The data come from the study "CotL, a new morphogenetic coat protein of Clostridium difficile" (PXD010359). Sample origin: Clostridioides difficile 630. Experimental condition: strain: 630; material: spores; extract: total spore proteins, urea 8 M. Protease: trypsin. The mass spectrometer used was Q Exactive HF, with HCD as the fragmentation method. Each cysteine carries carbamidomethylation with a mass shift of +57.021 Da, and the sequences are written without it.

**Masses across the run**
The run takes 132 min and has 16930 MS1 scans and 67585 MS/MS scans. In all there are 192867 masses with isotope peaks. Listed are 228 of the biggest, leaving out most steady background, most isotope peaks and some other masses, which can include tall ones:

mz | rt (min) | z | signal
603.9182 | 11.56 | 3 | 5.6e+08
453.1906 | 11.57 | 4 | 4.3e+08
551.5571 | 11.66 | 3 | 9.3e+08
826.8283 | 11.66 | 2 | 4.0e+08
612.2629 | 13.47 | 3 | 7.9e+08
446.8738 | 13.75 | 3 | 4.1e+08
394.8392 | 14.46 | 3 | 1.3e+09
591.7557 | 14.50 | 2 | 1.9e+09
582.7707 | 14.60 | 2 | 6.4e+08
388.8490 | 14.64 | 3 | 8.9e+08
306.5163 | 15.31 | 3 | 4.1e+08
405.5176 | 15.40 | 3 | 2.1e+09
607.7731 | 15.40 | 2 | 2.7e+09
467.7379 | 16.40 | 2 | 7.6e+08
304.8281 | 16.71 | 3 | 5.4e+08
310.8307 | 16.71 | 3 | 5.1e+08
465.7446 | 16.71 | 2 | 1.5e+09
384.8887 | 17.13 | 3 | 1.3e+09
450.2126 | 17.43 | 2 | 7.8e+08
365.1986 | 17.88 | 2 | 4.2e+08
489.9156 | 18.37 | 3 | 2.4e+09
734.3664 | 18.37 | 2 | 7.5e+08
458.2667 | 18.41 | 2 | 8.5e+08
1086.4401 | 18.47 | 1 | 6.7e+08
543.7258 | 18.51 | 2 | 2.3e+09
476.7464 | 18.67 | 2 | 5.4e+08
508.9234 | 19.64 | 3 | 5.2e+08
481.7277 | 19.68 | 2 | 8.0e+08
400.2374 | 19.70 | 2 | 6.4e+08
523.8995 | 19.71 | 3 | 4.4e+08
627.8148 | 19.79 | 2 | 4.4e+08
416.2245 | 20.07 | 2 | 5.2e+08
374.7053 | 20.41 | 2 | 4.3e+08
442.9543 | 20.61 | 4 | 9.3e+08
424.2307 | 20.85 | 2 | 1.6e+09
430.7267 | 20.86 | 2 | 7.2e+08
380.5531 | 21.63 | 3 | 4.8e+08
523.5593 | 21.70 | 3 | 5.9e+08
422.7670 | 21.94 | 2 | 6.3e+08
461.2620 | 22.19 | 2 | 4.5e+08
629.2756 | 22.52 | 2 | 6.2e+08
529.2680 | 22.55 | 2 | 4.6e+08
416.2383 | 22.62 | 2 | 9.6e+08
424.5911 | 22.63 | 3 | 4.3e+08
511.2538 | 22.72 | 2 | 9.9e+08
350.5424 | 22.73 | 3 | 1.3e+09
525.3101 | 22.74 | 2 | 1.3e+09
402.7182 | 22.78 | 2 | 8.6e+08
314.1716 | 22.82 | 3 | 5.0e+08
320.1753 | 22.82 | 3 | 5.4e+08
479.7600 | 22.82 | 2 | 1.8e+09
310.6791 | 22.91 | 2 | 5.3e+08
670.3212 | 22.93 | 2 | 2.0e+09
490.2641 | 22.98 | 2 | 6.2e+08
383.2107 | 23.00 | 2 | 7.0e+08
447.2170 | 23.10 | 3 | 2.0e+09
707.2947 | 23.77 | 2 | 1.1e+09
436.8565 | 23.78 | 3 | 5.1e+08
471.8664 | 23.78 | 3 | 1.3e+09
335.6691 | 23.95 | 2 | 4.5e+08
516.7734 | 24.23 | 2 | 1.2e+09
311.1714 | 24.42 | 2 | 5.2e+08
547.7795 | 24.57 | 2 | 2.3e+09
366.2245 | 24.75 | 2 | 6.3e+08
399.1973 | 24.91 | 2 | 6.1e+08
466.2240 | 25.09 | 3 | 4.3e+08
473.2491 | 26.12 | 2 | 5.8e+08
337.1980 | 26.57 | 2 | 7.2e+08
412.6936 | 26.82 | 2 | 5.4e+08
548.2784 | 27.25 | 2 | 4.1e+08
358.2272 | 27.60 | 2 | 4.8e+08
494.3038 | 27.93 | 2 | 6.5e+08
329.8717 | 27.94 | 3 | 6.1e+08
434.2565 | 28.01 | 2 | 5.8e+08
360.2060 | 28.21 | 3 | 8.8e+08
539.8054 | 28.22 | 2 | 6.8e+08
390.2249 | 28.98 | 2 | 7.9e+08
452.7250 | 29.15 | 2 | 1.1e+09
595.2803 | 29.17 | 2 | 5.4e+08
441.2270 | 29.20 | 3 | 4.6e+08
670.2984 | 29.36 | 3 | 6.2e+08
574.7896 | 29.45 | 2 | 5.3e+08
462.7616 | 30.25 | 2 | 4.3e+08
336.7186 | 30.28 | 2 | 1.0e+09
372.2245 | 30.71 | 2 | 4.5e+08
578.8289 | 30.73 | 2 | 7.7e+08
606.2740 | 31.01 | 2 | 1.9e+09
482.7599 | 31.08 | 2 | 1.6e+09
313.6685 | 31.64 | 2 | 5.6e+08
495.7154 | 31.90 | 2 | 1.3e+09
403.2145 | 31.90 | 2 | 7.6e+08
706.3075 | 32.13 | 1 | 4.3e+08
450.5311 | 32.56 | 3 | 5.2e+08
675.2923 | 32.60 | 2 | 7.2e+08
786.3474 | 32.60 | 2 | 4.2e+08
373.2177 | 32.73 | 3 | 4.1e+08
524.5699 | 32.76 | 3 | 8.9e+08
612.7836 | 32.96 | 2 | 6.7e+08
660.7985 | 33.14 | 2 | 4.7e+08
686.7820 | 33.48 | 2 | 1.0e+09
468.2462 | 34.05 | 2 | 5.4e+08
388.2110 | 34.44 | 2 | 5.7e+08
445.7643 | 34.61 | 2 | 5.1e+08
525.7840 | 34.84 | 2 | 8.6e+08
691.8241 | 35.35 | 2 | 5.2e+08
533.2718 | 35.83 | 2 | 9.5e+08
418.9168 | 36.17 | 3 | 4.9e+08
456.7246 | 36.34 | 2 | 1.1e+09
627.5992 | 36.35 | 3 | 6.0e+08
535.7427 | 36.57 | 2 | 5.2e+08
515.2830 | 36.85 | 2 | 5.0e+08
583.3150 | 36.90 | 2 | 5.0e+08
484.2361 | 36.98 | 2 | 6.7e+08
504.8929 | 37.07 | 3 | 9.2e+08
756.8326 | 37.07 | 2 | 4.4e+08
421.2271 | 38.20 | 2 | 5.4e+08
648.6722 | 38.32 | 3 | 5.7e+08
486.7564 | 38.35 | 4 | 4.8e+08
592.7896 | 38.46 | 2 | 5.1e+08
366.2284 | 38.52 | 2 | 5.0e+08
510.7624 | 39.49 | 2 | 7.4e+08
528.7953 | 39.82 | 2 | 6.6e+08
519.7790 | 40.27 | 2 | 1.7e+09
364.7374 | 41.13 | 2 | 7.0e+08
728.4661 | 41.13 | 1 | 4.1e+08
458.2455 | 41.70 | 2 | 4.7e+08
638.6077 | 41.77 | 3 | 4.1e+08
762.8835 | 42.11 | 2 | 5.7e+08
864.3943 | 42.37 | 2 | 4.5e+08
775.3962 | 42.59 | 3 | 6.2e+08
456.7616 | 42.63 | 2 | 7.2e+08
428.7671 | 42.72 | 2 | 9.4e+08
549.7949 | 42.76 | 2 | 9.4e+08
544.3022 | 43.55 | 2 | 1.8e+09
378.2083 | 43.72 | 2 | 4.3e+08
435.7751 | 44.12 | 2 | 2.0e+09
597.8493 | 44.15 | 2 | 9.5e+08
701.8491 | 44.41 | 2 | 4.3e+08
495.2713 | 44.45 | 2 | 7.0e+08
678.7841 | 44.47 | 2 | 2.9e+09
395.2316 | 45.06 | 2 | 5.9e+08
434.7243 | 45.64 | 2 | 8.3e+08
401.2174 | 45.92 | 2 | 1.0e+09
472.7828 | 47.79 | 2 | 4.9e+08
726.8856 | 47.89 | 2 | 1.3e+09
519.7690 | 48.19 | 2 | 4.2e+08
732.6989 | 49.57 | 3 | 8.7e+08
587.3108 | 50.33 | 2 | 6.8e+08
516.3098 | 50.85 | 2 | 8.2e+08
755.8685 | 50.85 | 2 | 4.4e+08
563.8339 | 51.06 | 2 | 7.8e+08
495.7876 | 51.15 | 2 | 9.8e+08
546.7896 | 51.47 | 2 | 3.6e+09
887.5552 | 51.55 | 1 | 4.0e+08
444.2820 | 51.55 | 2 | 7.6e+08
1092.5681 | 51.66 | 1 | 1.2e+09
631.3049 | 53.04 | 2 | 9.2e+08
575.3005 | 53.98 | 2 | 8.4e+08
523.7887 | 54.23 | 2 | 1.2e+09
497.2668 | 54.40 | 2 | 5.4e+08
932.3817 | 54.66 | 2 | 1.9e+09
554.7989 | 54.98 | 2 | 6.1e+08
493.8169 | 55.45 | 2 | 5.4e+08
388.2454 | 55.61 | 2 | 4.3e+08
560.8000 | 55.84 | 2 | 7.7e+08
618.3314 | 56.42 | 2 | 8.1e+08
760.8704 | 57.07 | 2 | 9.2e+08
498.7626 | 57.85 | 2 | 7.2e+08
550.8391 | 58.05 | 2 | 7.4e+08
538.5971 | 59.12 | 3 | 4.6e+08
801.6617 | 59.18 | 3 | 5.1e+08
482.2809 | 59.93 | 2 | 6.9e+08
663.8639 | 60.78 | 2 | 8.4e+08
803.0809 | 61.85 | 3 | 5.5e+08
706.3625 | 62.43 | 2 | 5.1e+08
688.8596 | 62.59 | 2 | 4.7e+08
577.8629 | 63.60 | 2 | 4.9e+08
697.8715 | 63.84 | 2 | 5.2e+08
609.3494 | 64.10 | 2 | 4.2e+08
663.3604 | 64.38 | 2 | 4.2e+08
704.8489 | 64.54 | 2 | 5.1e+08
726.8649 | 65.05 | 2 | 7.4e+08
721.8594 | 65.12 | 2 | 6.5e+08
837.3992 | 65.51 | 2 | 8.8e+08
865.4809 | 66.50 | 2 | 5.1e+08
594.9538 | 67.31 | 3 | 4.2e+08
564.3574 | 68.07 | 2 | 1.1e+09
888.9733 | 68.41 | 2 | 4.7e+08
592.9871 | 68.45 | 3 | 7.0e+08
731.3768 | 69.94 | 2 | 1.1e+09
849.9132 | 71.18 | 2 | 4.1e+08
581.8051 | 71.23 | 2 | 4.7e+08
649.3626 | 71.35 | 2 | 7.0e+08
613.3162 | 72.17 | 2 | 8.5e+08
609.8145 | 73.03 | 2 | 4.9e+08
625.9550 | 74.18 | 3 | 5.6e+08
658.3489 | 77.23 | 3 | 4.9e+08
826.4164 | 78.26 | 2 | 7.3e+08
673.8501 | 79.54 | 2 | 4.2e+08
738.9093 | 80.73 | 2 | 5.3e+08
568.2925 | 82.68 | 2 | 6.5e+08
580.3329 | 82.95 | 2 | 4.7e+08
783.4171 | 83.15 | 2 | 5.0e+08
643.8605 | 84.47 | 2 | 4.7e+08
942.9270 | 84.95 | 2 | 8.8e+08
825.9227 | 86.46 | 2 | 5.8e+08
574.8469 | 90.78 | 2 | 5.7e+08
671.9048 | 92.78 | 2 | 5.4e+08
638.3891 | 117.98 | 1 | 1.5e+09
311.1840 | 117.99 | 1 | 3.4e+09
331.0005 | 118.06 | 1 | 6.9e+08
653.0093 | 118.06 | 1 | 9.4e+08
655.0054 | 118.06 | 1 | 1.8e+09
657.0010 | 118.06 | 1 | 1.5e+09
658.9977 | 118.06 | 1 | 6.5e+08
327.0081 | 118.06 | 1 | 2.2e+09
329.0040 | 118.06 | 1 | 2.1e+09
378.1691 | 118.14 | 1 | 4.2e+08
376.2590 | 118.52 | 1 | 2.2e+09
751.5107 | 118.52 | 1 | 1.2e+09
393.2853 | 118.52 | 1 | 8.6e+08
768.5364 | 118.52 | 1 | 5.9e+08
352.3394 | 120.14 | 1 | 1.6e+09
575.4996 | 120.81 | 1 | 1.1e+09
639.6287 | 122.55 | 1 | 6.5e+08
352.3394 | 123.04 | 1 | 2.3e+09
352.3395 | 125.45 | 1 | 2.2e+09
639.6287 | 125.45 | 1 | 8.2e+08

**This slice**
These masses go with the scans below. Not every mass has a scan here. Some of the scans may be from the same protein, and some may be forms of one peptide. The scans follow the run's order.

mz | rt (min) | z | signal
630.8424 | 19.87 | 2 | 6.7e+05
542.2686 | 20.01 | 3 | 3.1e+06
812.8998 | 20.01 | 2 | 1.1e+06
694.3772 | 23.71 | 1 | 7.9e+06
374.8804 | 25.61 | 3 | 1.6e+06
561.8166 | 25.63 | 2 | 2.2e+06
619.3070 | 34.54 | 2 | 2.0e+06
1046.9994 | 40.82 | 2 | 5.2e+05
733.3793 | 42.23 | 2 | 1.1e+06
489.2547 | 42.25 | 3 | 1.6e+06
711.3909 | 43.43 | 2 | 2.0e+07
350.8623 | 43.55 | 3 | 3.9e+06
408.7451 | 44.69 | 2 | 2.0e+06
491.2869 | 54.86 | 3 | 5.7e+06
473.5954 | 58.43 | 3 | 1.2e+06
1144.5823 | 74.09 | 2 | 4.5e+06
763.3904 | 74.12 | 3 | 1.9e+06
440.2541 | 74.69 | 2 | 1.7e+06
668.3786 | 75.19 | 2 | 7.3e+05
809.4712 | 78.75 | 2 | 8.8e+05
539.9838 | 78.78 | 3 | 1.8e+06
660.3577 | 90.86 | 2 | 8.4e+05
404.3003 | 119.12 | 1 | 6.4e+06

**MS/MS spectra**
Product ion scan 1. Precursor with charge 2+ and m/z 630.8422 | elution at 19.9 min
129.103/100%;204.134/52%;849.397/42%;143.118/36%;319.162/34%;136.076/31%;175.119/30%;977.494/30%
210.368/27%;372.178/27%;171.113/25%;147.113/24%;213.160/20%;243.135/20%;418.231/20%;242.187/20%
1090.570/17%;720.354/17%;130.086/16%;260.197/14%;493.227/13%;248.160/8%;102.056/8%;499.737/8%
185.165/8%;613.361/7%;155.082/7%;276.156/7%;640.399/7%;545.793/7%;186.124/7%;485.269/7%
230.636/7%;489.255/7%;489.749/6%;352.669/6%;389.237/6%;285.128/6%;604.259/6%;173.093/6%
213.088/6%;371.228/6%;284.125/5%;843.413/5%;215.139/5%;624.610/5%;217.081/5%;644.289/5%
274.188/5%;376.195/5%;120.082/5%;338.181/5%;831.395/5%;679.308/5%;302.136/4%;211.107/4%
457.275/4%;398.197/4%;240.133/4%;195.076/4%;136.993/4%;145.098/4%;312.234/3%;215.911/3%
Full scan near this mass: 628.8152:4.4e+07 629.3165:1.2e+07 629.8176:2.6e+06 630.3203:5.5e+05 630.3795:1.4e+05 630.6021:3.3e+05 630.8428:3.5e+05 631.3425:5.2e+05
What each peak is: 102.06: Imm-E; 129.10: y1-H2O; 130.09: y1-NH3; 143.12: a2; 147.11: y1; 171.11: b2; 186.12: y2-H2O; 204.13: y2; 302.14: y3-NH3; 319.16: y3; 371.23: int. LKE; 485.27: int. KEVQ; 489.26: y9++; 493.23: y5; 545.79: y10++; 604.26: y6-NH3; 640.40: b6; 720.35: y7; 849.40: y8; 977.49: y9; 1090.57: y10
Possible sequences: {"AVLKEVQSSDGK": 0.99}
Protein: Chaperone protein ClpB (clpB, Q187Y8)

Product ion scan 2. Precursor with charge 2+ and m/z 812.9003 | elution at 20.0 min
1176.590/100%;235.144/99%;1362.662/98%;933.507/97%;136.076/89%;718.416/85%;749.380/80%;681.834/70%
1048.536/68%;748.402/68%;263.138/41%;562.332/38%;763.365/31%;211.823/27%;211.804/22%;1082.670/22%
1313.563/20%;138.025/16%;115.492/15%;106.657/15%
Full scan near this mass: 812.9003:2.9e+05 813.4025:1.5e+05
What each peak is: 136.08: Imm-Y; 235.14: a2; 263.14: b2; 562.33: y5; 681.83: y14++; 718.42: y7; 763.37: y15++; 933.51: y9; 1048.54: y10; 1176.59: y12; 1362.66: y14
Possible sequences: {"VYGEGADSQGVSATRK": 0.90}
Protein: Chaperone protein ClpB (clpB, Q187Y8)

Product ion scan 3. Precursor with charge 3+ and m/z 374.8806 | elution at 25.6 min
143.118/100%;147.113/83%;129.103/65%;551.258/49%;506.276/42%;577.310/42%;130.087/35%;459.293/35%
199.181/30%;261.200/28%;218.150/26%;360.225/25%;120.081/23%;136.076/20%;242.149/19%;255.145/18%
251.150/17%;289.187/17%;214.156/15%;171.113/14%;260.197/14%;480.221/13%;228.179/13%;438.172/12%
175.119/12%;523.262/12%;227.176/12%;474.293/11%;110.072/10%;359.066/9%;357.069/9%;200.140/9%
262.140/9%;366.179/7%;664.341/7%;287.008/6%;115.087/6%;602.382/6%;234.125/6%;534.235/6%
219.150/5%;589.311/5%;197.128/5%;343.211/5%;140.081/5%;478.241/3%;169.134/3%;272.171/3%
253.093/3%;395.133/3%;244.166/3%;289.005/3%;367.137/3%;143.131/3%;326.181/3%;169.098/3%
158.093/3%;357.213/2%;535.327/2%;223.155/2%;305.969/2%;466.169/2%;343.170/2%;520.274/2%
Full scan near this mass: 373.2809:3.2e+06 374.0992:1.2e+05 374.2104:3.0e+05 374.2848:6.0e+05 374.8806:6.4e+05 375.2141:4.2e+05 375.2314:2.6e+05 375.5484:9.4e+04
What each peak is: 110.07: Imm-H; 129.10: y1-H2O; 130.09: y1-NH3; 147.11: y1; 200.14: y2-H2O; 218.15: y2; 223.16: a2; 242.15: int. VAA; 251.15: b2; 289.19: y3; 360.23: y4; 366.18: b3; 367.14: int. HDN; 438.17: int. HDNA; 459.29: y5; 480.22: b4; 523.26: a5; 534.24: b5-NH3; 551.26: b5; 664.34: b6
Possible sequences: {"IHDNAIVAAAK": 0.99}
Protein: Chaperone protein ClpB (clpB, Q187Y8)

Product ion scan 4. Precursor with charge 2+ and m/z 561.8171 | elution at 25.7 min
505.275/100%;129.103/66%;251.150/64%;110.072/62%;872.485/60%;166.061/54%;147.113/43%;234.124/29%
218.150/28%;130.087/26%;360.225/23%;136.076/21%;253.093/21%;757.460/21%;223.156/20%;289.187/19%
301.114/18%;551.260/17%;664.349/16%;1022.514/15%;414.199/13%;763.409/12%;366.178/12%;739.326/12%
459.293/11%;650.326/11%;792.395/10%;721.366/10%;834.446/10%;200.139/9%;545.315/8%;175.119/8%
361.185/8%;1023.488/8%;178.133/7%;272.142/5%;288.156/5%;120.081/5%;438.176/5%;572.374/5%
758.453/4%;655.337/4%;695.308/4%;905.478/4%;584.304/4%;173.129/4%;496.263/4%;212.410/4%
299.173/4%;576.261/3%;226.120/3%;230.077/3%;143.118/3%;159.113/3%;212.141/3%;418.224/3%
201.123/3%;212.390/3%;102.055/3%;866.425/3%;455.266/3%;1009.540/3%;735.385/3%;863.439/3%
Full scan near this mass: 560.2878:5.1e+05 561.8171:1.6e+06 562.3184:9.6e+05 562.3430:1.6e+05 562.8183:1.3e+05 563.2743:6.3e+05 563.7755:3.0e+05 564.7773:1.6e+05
Same neutral mass as scan 3, at another charge and at about the same time. Shared peaks include that scan's b3, b5, b6, y1, y2, y3, y4 and y5.
What each peak is: 110.07: Imm-H; 129.10: y1-H2O; 130.09: y1-NH3; 147.11: y1; 200.14: y2-H2O; 201.12: y2-NH3; 218.15: y2; 223.16: a2; 230.08: int. DN; 251.15: b2; 253.09: int. HD; 289.19: y3; 299.17: int. NAI; 301.11: int. DNA; 360.23: y4; 366.18: b3; 414.20: int. DNAI; 438.18: int. HDNA; 459.29: y5; 505.28: y10++; 551.26: b5; 572.37: y6; 664.35: b6; 757.46: y8; 763.41: b7; 834.45: b8; 872.49: y9; 905.48: b9; 1009.54: y10
Possible sequences: {"IHDNAIVAAAK": 0.99}
Protein: Chaperone protein ClpB (clpB, Q187Y8)

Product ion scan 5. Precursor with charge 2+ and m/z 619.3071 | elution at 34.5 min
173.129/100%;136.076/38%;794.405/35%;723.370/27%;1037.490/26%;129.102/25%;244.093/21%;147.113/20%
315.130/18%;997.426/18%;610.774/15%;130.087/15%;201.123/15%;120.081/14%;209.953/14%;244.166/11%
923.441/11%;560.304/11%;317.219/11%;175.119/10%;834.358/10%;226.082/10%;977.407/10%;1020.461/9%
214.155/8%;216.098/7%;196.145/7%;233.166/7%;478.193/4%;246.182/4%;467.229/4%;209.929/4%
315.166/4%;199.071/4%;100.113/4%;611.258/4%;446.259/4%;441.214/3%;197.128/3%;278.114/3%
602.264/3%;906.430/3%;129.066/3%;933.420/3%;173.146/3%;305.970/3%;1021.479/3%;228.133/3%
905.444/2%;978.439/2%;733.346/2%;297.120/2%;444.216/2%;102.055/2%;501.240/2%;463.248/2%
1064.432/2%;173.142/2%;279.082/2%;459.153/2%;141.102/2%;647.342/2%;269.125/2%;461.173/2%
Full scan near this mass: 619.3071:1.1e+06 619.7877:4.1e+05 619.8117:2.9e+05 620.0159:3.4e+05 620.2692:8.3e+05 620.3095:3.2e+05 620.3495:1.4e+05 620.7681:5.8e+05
What each peak is: 102.06: Imm-E; 129.10: y1-H2O; 130.09: y1-NH3; 136.08: Imm-Y; 147.11: y1; 173.13: a2; 201.12: b2; 216.10: int. NE-CO; 226.08: int. NE-H2O; 228.13: int. LN; 244.09: int. NE; 246.18: y2; 278.11: int. YN; 297.12: int. NEA-H2O; 315.13: int. NEA; 315.17: b3; 317.22: y3; 446.26: y4; 478.19: int. NEAY; 560.30: y5; 723.37: y6; 794.41: y7; 905.44: y8-H2O; 923.44: y8; 1020.46: y9-NH3; 1037.49: y9
Possible sequences: {"SLNEAYNEAVK": 0.99}
Protein: Chaperone protein ClpB (clpB, Q187Y8)

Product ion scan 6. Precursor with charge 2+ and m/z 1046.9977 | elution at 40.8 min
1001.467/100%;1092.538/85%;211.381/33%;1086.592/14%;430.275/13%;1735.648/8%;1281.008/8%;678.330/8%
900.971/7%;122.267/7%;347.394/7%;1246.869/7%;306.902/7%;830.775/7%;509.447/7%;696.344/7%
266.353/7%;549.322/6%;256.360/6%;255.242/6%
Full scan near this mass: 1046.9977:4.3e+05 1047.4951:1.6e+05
What each peak is: 430.28: y4; 1001.47: b9; 1092.54: y10
Possible sequences: {"GSQRVETQDPEGTYDALAR": 0.60}
Protein: Chaperone protein ClpB (clpB, Q187Y8), if the peptide is right

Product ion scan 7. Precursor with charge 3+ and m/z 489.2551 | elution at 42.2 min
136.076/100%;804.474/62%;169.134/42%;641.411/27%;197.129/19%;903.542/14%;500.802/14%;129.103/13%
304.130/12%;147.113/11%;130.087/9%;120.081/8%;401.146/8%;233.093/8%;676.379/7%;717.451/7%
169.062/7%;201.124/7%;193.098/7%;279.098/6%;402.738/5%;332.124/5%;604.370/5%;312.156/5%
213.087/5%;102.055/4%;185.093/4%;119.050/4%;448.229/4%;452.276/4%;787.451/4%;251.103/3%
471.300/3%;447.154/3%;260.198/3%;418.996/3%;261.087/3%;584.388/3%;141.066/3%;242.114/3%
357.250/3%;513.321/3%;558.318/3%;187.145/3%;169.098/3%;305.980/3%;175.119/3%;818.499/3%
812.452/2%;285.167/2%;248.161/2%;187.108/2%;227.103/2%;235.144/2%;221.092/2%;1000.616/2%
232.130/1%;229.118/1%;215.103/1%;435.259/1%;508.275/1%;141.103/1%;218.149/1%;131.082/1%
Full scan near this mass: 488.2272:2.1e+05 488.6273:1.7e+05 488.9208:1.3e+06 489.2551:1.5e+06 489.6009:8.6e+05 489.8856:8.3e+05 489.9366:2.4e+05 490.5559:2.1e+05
What each peak is: 102.06: a1; 129.10: y1-H2O; 130.09: y1-NH3; 136.08: Imm-Y; 147.11: y1; 169.06: b2-H2O; 169.13: int. PV-CO; 185.09: int. DP-CO; 193.10: int. GY-CO; 197.13: int. PV; 213.09: int. DP; 221.09: int. GY; 251.10: int. YD-CO; 260.20: y2; 279.10: int. YD; 285.17: int. GAR; 312.16: int. DPV; 332.12: b3-H2O; 357.25: y3; 402.74: y7++; 447.15: b4-H2O; 448.23: int. YGAR; 452.28: y8++; 500.80: y9++; 558.32: y10++; 584.39: y5; 641.41: y6; 787.45: y7-NH3; 804.47: y7; 903.54: y8
Possible sequences: {"EGYDPVYGARPLK picked at isotope +1": 0.99}
Protein: Chaperone protein ClpB (clpB, Q187Y8)

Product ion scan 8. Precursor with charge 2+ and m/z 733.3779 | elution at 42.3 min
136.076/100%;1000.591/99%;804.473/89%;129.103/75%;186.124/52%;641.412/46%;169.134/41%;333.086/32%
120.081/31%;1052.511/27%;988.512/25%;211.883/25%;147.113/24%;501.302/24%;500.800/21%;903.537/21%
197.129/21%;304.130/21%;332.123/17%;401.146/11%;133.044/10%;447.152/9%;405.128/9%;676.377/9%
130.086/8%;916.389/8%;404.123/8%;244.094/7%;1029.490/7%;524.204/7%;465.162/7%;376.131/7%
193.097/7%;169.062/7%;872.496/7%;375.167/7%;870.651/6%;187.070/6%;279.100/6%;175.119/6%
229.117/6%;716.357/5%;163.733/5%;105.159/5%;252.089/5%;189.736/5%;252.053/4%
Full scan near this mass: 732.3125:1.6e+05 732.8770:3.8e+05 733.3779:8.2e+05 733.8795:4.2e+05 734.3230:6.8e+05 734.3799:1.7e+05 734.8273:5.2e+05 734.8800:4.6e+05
What each peak is: 129.10: y1-H2O; 130.09: y1-NH3; 136.08: Imm-Y; 147.11: y1; 169.06: b2-H2O; 169.13: int. PV-CO; 187.07: b2; 197.13: int. PV; 279.10: int. YD; 332.12: b3-H2O; 447.15: b4-H2O; 465.16: b4; 500.80: y9++; 501.30: y9++ isotope; 641.41: y6; 804.47: y7; 903.54: y8; 1000.59: y9
Possible sequences: {"EGYDPVYGARPLK picked at isotope +1": 0.99}
Protein: Chaperone protein ClpB (clpB, Q187Y8)

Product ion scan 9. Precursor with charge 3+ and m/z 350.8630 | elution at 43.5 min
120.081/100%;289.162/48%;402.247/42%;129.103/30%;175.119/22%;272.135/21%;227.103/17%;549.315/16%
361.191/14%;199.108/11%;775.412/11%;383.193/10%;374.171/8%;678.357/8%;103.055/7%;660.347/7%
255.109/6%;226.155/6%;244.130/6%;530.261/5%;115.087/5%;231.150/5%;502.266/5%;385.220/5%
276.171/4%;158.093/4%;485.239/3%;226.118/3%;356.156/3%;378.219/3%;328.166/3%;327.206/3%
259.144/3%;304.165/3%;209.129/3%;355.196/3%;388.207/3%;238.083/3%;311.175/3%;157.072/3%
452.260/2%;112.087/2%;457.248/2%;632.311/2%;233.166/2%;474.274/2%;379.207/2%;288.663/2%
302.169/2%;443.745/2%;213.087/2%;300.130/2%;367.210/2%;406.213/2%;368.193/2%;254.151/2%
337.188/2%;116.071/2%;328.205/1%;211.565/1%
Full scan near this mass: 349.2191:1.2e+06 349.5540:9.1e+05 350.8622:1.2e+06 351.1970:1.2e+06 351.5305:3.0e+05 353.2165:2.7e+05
What each peak is: 112.09: Imm-R-NH3; 120.08: Imm-F; 158.09: y1-NH3; 175.12: y1; 199.11: int. PE-CO; 226.16: int. KP; 227.10: int. PE; 259.14: b2-NH3; 272.14: y2-NH3; 276.17: b2; 289.16: y2; 337.19: int. KPE-H2O; 355.20: int. KPE; 374.17: int. PEF; 379.21: y6-H2O++; 385.22: y3-NH3; 388.21: y6++; 402.25: y3; 443.75: y7-NH3++; 452.26: y7++; 474.27: a4; 485.24: b4-NH3; 502.27: b4; 549.32: y4; 632.31: b5-NH3; 660.35: y5-H2O; 678.36: y5; 775.41: y6
Possible sequences: {"FKPEFLNR": 0.99}
Protein: Chaperone protein ClpB (clpB, Q187Y8)

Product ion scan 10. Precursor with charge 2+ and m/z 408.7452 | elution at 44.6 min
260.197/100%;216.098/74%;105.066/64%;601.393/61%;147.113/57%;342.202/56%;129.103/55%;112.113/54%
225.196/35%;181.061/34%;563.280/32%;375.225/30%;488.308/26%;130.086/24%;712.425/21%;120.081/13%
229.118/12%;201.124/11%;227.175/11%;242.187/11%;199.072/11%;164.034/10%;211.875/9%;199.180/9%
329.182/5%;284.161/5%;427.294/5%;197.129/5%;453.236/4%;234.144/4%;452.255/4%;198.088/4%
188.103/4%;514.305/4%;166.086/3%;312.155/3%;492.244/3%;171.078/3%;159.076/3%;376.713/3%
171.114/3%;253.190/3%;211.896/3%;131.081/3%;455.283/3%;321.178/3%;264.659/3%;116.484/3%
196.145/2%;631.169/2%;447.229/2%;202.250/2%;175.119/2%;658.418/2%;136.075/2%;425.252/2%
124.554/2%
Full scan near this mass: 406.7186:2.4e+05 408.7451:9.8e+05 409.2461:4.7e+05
What each peak is: 129.10: y1-H2O; 130.09: y1-NH3; 147.11: y1; 188.10: a2; 198.09: b2-H2O; 199.07: b2-NH3; 199.18: int. IL-CO; 201.12: int. LD-CO; 216.10: b2; 227.18: int. IL; 229.12: int. LD; 242.19: y2-H2O; 260.20: y2; 312.16: b3-NH3; 329.18: b3; 342.20: int. ILD; 375.23: y3; 488.31: y4; 601.39: y5; 712.43: y6-NH3
Possible sequences: {"SQILDIK": 0.98}
Protein: Chaperone protein ClpB (clpB, Q187Y8)

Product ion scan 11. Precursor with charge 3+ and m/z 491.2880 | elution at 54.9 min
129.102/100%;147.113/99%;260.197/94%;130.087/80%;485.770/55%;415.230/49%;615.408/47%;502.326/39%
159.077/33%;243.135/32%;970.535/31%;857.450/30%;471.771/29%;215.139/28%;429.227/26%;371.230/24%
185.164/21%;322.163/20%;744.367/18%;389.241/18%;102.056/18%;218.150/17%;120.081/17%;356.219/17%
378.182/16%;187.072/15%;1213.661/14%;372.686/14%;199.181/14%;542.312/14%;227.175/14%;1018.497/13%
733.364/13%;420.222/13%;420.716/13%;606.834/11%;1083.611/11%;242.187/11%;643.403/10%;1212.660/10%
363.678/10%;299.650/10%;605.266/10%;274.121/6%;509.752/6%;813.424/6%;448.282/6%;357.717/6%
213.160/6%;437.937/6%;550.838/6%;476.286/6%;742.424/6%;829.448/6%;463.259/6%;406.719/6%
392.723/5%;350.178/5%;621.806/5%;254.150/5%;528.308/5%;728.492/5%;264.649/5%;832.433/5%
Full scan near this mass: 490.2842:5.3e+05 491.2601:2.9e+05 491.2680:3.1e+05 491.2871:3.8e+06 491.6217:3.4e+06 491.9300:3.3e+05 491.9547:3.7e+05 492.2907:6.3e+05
What each peak is: 102.06: Imm-E; 129.10: y1-H2O; 130.09: y1-NH3; 147.11: y1; 242.19: y2-H2O; 254.15: b3-H2O; 260.20: y2; 371.23: y3-H2O; 389.24: y3; 542.31: b10++; 606.83: b11++; 1083.61: b10; 1212.66: b11; 1213.66: b11 isotope
Possible sequences: {"LGTELRGKVEELK": 0.30}

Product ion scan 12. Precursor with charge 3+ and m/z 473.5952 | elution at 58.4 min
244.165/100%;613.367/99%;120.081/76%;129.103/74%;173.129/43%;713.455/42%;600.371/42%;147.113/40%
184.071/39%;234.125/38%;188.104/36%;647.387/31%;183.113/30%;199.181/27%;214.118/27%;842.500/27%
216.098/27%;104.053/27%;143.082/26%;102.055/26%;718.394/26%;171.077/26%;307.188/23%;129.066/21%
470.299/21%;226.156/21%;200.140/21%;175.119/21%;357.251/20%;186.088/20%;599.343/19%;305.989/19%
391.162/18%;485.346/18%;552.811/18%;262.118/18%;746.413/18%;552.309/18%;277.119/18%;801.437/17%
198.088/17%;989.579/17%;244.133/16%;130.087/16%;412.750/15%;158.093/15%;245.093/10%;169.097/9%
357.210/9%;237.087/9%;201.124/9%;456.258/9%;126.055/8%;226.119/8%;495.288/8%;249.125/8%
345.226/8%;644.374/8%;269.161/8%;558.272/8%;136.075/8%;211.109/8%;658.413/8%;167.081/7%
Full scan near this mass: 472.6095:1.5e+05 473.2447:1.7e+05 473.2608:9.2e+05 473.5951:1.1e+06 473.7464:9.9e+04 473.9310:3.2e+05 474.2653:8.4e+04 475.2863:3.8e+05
What each peak is: 102.06: Imm-E; 120.08: Imm-F; 129.10: y1-H2O; 130.09: y1-NH3; 147.11: y1; 188.10: a2; 198.09: b2-H2O; 216.10: b2; 226.16: y2-H2O; 244.17: y2; 357.25: y3; 391.16: int. NFE; 412.75: y7-H2O++; 470.30: int. IDKL; 485.35: y4; 495.29: y8++; 552.31: y9++; 552.81: y9++ isotope; 558.27: b5-H2O; 600.37: y5; 713.46: y6; 842.50: y7; 989.58: y8
Possible sequences: {"NTVNFEIDKLPK picked at isotope +1": 0.99}
Protein: Chaperone protein ClpB (clpB, Q187Y8)

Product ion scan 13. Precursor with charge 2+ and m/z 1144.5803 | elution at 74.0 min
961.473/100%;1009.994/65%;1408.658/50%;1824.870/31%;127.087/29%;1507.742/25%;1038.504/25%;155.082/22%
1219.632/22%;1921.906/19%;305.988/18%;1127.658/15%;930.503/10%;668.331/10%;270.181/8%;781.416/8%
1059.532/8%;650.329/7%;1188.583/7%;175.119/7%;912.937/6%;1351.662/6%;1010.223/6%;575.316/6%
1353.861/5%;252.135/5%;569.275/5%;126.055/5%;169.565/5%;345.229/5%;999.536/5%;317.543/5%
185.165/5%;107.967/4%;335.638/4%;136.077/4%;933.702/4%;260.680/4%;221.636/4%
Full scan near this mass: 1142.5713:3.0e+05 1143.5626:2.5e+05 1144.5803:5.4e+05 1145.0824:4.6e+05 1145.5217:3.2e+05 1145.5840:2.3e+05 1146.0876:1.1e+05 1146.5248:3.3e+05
What each peak is: 127.09: int. GP-CO; 136.08: Imm-Y; 155.08: int. GP; 175.12: y1; 185.17: a2; 252.14: int. GPP; 270.18: b3; 345.23: y3; 575.32: y5; 781.42: b8; 912.94: y17++; 930.50: y9; 961.47: y18++; 1009.99: y19++; 1038.50: y20++; 1059.53: y10; 1188.58: y11; 1351.66: y12; 1408.66: y13; 1507.74: y14; 1824.87: y17; 1921.91: y18
Possible sequences: {"LVGPPPGYVGYEEGGQLTEAVR": 0.99}
Protein: Chaperone protein ClpB (clpB, Q187Y8)

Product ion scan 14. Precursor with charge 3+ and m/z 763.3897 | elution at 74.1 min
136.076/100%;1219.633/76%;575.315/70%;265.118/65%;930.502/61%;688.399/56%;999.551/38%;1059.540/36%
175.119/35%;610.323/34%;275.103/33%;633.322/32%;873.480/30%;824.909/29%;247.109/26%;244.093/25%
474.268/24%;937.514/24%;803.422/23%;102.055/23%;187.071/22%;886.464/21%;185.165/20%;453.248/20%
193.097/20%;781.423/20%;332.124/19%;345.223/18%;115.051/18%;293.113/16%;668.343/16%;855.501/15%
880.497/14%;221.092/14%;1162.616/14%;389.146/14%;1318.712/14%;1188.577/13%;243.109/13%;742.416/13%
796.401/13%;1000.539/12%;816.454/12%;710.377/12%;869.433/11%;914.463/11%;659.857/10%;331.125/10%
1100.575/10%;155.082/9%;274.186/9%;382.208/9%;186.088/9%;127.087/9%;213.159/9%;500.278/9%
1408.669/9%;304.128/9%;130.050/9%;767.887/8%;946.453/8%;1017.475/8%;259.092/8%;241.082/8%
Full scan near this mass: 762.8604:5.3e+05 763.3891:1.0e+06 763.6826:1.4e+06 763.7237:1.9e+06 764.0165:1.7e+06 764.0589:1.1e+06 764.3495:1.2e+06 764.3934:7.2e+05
The same neutral mass as scan 13, at another charge and at about the same time. Recurring here: scan 13's b8, y1, y3, y5, y9, y10, y11 and y13.
What each peak is: 102.06: Imm-E; 115.05: int. GG; 127.09: int. GP-CO; 136.08: Imm-Y; 155.08: int. GP; 175.12: y1; 185.17: a2; 186.09: int. GQ; 187.07: int. EG; 193.10: int. GY-CO; 213.16: b2; 221.09: int. GY; 241.08: int. EE-H2O; 243.11: int. GGQ; 244.09: int. EGG; 259.09: int. EE; 265.12: int. YE-CO; 274.19: y2; 275.10: int. YE-H2O; 293.11: int. YE; 345.22: y3; 474.27: y4; 575.32: y5; 688.40: y6; 781.42: b8; 816.45: y7; 873.48: y8; 880.50: b9; 930.50: y9; 937.51: b10; 1059.54: y10; 1100.58: b11; 1188.58: y11; 1408.67: y13
Possible sequences: {"LVGPPPGYVGYEEGGQLTEAVR": 0.99}
Protein: Chaperone protein ClpB (clpB, Q187Y8)

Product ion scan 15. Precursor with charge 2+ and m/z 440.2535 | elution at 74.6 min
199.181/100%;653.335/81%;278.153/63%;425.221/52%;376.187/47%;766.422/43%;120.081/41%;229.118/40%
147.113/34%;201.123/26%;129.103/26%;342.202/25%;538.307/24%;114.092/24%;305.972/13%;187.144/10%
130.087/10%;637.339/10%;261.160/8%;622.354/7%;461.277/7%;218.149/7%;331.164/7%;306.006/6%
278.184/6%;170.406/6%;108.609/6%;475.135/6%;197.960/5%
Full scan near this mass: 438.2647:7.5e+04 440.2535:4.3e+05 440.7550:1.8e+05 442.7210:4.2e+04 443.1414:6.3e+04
What each peak is: 120.08: Imm-F; 129.10: y1-H2O; 130.09: y1-NH3; 147.11: y1; 199.18: a2; 201.12: int. ID-CO; 229.12: int. ID; 261.16: int. IF; 278.15: y2; 342.20: b3; 376.19: int. DIF; 425.22: y3; 538.31: y4; 653.34: y5; 766.42: y6
Possible sequences: {"IIDIFMK": 0.99}
Protein: Chaperone protein ClpB (clpB, Q187Y8)

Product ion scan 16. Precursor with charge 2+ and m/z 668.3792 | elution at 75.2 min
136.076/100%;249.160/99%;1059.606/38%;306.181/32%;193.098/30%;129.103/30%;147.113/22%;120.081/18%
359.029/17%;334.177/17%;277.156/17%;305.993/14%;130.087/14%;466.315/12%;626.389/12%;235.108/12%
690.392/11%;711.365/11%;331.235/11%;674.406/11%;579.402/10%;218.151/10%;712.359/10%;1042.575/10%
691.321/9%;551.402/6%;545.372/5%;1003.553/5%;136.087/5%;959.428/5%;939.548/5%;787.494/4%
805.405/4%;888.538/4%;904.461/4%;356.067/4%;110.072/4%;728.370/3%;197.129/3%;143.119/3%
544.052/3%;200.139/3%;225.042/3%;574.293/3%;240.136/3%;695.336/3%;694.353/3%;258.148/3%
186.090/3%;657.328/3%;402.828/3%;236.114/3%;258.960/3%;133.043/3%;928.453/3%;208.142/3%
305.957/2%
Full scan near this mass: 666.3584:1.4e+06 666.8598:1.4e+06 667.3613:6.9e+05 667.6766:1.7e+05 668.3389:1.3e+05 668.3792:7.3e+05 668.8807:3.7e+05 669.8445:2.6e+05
What each peak is: 129.10: y1-H2O; 130.09: y1-NH3; 136.08: Imm-Y; 147.11: y1; 200.14: y2-H2O; 218.15: y2; 249.16: a2; 277.16: b2; 306.18: a3; 331.24: y3; 334.18: b3; 545.37: y5; 674.41: y6; 787.49: y7; 888.54: y8; 1042.58: y10-NH3; 1059.61: y10
Possible sequences: {"YIGNTLETIIAK": 0.99}
Protein: Chaperone protein ClpB (clpB, Q187Y8)

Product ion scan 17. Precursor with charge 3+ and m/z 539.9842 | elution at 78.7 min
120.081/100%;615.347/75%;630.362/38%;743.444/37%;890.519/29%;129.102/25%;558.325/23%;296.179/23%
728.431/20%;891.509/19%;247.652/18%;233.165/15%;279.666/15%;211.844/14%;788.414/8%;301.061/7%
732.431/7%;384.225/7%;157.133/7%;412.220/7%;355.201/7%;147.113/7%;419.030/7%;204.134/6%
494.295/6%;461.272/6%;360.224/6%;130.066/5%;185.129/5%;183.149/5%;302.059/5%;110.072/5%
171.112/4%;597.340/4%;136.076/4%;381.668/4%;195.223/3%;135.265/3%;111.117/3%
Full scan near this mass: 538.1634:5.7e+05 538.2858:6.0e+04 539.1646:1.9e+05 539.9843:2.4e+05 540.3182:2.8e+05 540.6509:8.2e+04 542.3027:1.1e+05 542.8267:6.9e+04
What each peak is: 120.08: Imm-F; 129.10: y1-H2O; 147.11: y1; 171.11: int. IG; 204.13: y2; 279.67: y6++; 360.22: y4; 412.22: int. PTGVG; 461.27: y5; 558.33: y6; 597.34: y7-H2O; 615.35: y7; 630.36: b6; 728.43: y8; 743.44: b7; 890.52: b8
Possible sequences: {"KPIGSFIFLGPTGVGK": 0.99}
Protein: Chaperone protein ClpB (clpB, Q187Y8)

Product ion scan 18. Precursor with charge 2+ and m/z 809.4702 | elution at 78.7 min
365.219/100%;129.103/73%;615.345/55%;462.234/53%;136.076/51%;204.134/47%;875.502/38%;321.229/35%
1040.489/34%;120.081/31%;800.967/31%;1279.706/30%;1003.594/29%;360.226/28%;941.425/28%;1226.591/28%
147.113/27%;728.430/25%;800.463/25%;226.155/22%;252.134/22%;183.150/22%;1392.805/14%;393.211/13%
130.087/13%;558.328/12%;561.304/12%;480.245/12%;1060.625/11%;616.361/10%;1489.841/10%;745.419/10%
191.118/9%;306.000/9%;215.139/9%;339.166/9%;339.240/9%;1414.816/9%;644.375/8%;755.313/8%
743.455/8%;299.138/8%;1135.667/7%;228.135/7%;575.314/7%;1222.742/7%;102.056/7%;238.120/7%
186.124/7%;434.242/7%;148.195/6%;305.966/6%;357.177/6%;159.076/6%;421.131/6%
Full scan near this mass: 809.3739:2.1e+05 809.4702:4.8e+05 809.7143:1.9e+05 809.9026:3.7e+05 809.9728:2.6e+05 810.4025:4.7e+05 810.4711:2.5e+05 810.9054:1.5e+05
The same neutral mass as scan 17, at another charge and at about the same time. Recurring here: scan 17's b7, y1, y2, y4, y6, y7 and y8.
What each peak is: 120.08: Imm-F; 129.10: y1-H2O; 130.09: y1-NH3; 147.11: y1; 159.08: int. TG; 186.12: y2-H2O; 204.13: y2; 226.16: b2; 321.23: b3-H2O; 339.24: b3; 360.23: y4; 558.33: y6; 615.35: y7; 728.43: y8; 743.46: b7; 745.42: y15++; 800.46: precursor-H2O++; 800.97: precursor-NH3++; 875.50: y9; 1003.59: b9; 1060.63: b10; 1135.67: y11; 1279.71: y13; 1392.81: y14; 1414.82: b14; 1489.84: y15
Possible sequences: {"KPIGSFIFLGPTGVGK": 0.99}
Protein: Chaperone protein ClpB (clpB, Q187Y8)

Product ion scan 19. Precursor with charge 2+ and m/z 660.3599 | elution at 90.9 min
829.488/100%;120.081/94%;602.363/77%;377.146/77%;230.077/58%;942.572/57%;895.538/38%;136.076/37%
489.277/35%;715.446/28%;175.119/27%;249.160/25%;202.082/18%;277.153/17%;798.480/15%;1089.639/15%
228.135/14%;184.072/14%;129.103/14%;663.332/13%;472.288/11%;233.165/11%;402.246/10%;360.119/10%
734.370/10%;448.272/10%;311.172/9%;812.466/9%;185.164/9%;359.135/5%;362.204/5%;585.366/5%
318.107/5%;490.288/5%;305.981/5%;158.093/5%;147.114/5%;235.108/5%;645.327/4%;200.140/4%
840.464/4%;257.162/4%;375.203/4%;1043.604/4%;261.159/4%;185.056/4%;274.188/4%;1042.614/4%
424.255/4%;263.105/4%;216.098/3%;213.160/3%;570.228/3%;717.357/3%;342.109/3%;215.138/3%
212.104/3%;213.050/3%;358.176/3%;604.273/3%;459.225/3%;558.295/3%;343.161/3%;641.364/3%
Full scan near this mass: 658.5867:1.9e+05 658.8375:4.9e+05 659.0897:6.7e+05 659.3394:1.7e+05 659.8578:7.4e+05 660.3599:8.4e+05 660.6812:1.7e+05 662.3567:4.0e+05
What each peak is: 120.08: Imm-F; 158.09: y1-NH3; 175.12: y1; 200.14: int. LN-CO; 202.08: a2; 213.05: b2-NH3; 216.10: int. SQ; 228.14: int. LN; 230.08: b2; 233.17: int. FL-CO; 235.11: int. DF-CO; 257.16: y2-NH3; 261.16: int. FL; 263.11: int. DF; 274.19: y2; 359.14: b3-H2O; 360.12: b3-NH3; 375.20: int. FLN; 377.15: b3; 402.25: y3; 489.28: y4; 602.36: y5; 604.27: b5; 715.45: y6; 717.36: b6; 812.47: y7-NH3; 829.49: y7; 942.57: y8; 1089.64: y9
Possible sequences: {"NDFLNILSQVR picked at isotope +1": 0.99}
Protein: Chaperone protein ClpB (clpB, Q187Y8)

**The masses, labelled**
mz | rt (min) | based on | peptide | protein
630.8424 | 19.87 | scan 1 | AVLKEVQSSDGK | clpB
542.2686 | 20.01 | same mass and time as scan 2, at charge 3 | VYGEGADSQGVSATRK | clpB
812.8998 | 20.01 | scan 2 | VYGEGADSQGVSATRK | clpB
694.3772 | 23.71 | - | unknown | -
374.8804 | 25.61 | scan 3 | IHDNAIVAAAK | clpB
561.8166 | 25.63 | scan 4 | IHDNAIVAAAK | clpB
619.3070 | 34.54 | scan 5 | SLNEAYNEAVK | clpB
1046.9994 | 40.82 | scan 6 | GSQRVETQDPEGTYDALAR (uncertain) | clpB, if the peptide is right
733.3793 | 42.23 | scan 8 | EGYDPVYGARPLK picked at isotope +1 | clpB
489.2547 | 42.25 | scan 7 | EGYDPVYGARPLK picked at isotope +1 | clpB
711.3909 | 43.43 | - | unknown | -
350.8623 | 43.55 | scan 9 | FKPEFLNR | clpB
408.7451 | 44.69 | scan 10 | SQILDIK | clpB
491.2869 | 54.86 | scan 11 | LGTELRGKVEELK (only a guess) | -
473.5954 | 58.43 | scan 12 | NTVNFEIDKLPK picked at isotope +1 | clpB
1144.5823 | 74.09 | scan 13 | LVGPPPGYVGYEEGGQLTEAVR | clpB
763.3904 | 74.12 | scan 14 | LVGPPPGYVGYEEGGQLTEAVR | clpB
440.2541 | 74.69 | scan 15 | IIDIFMK | clpB
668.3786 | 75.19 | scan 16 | YIGNTLETIIAK | clpB
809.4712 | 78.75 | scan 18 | KPIGSFIFLGPTGVGK | clpB
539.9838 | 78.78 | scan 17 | KPIGSFIFLGPTGVGK | clpB
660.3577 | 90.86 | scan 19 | NDFLNILSQVR picked at isotope +1 | clpB
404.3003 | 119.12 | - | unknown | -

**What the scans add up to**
- Scans 1, 2, 3, 4, 5, 7, 8, 9, 10, 12, 13, 14, 15, 16, 17, 18 and 19: 13 peptides of Chaperone protein ClpB (clpB, Q187Y8). These scans cover residues 13-23, 62-89, 139-149, 266-277, 370-380, 472-478, 603-618, 653-674, 755-762, 780-786, 812-824 and 826-837 of its 864 residues. Scan 6 may belong here too.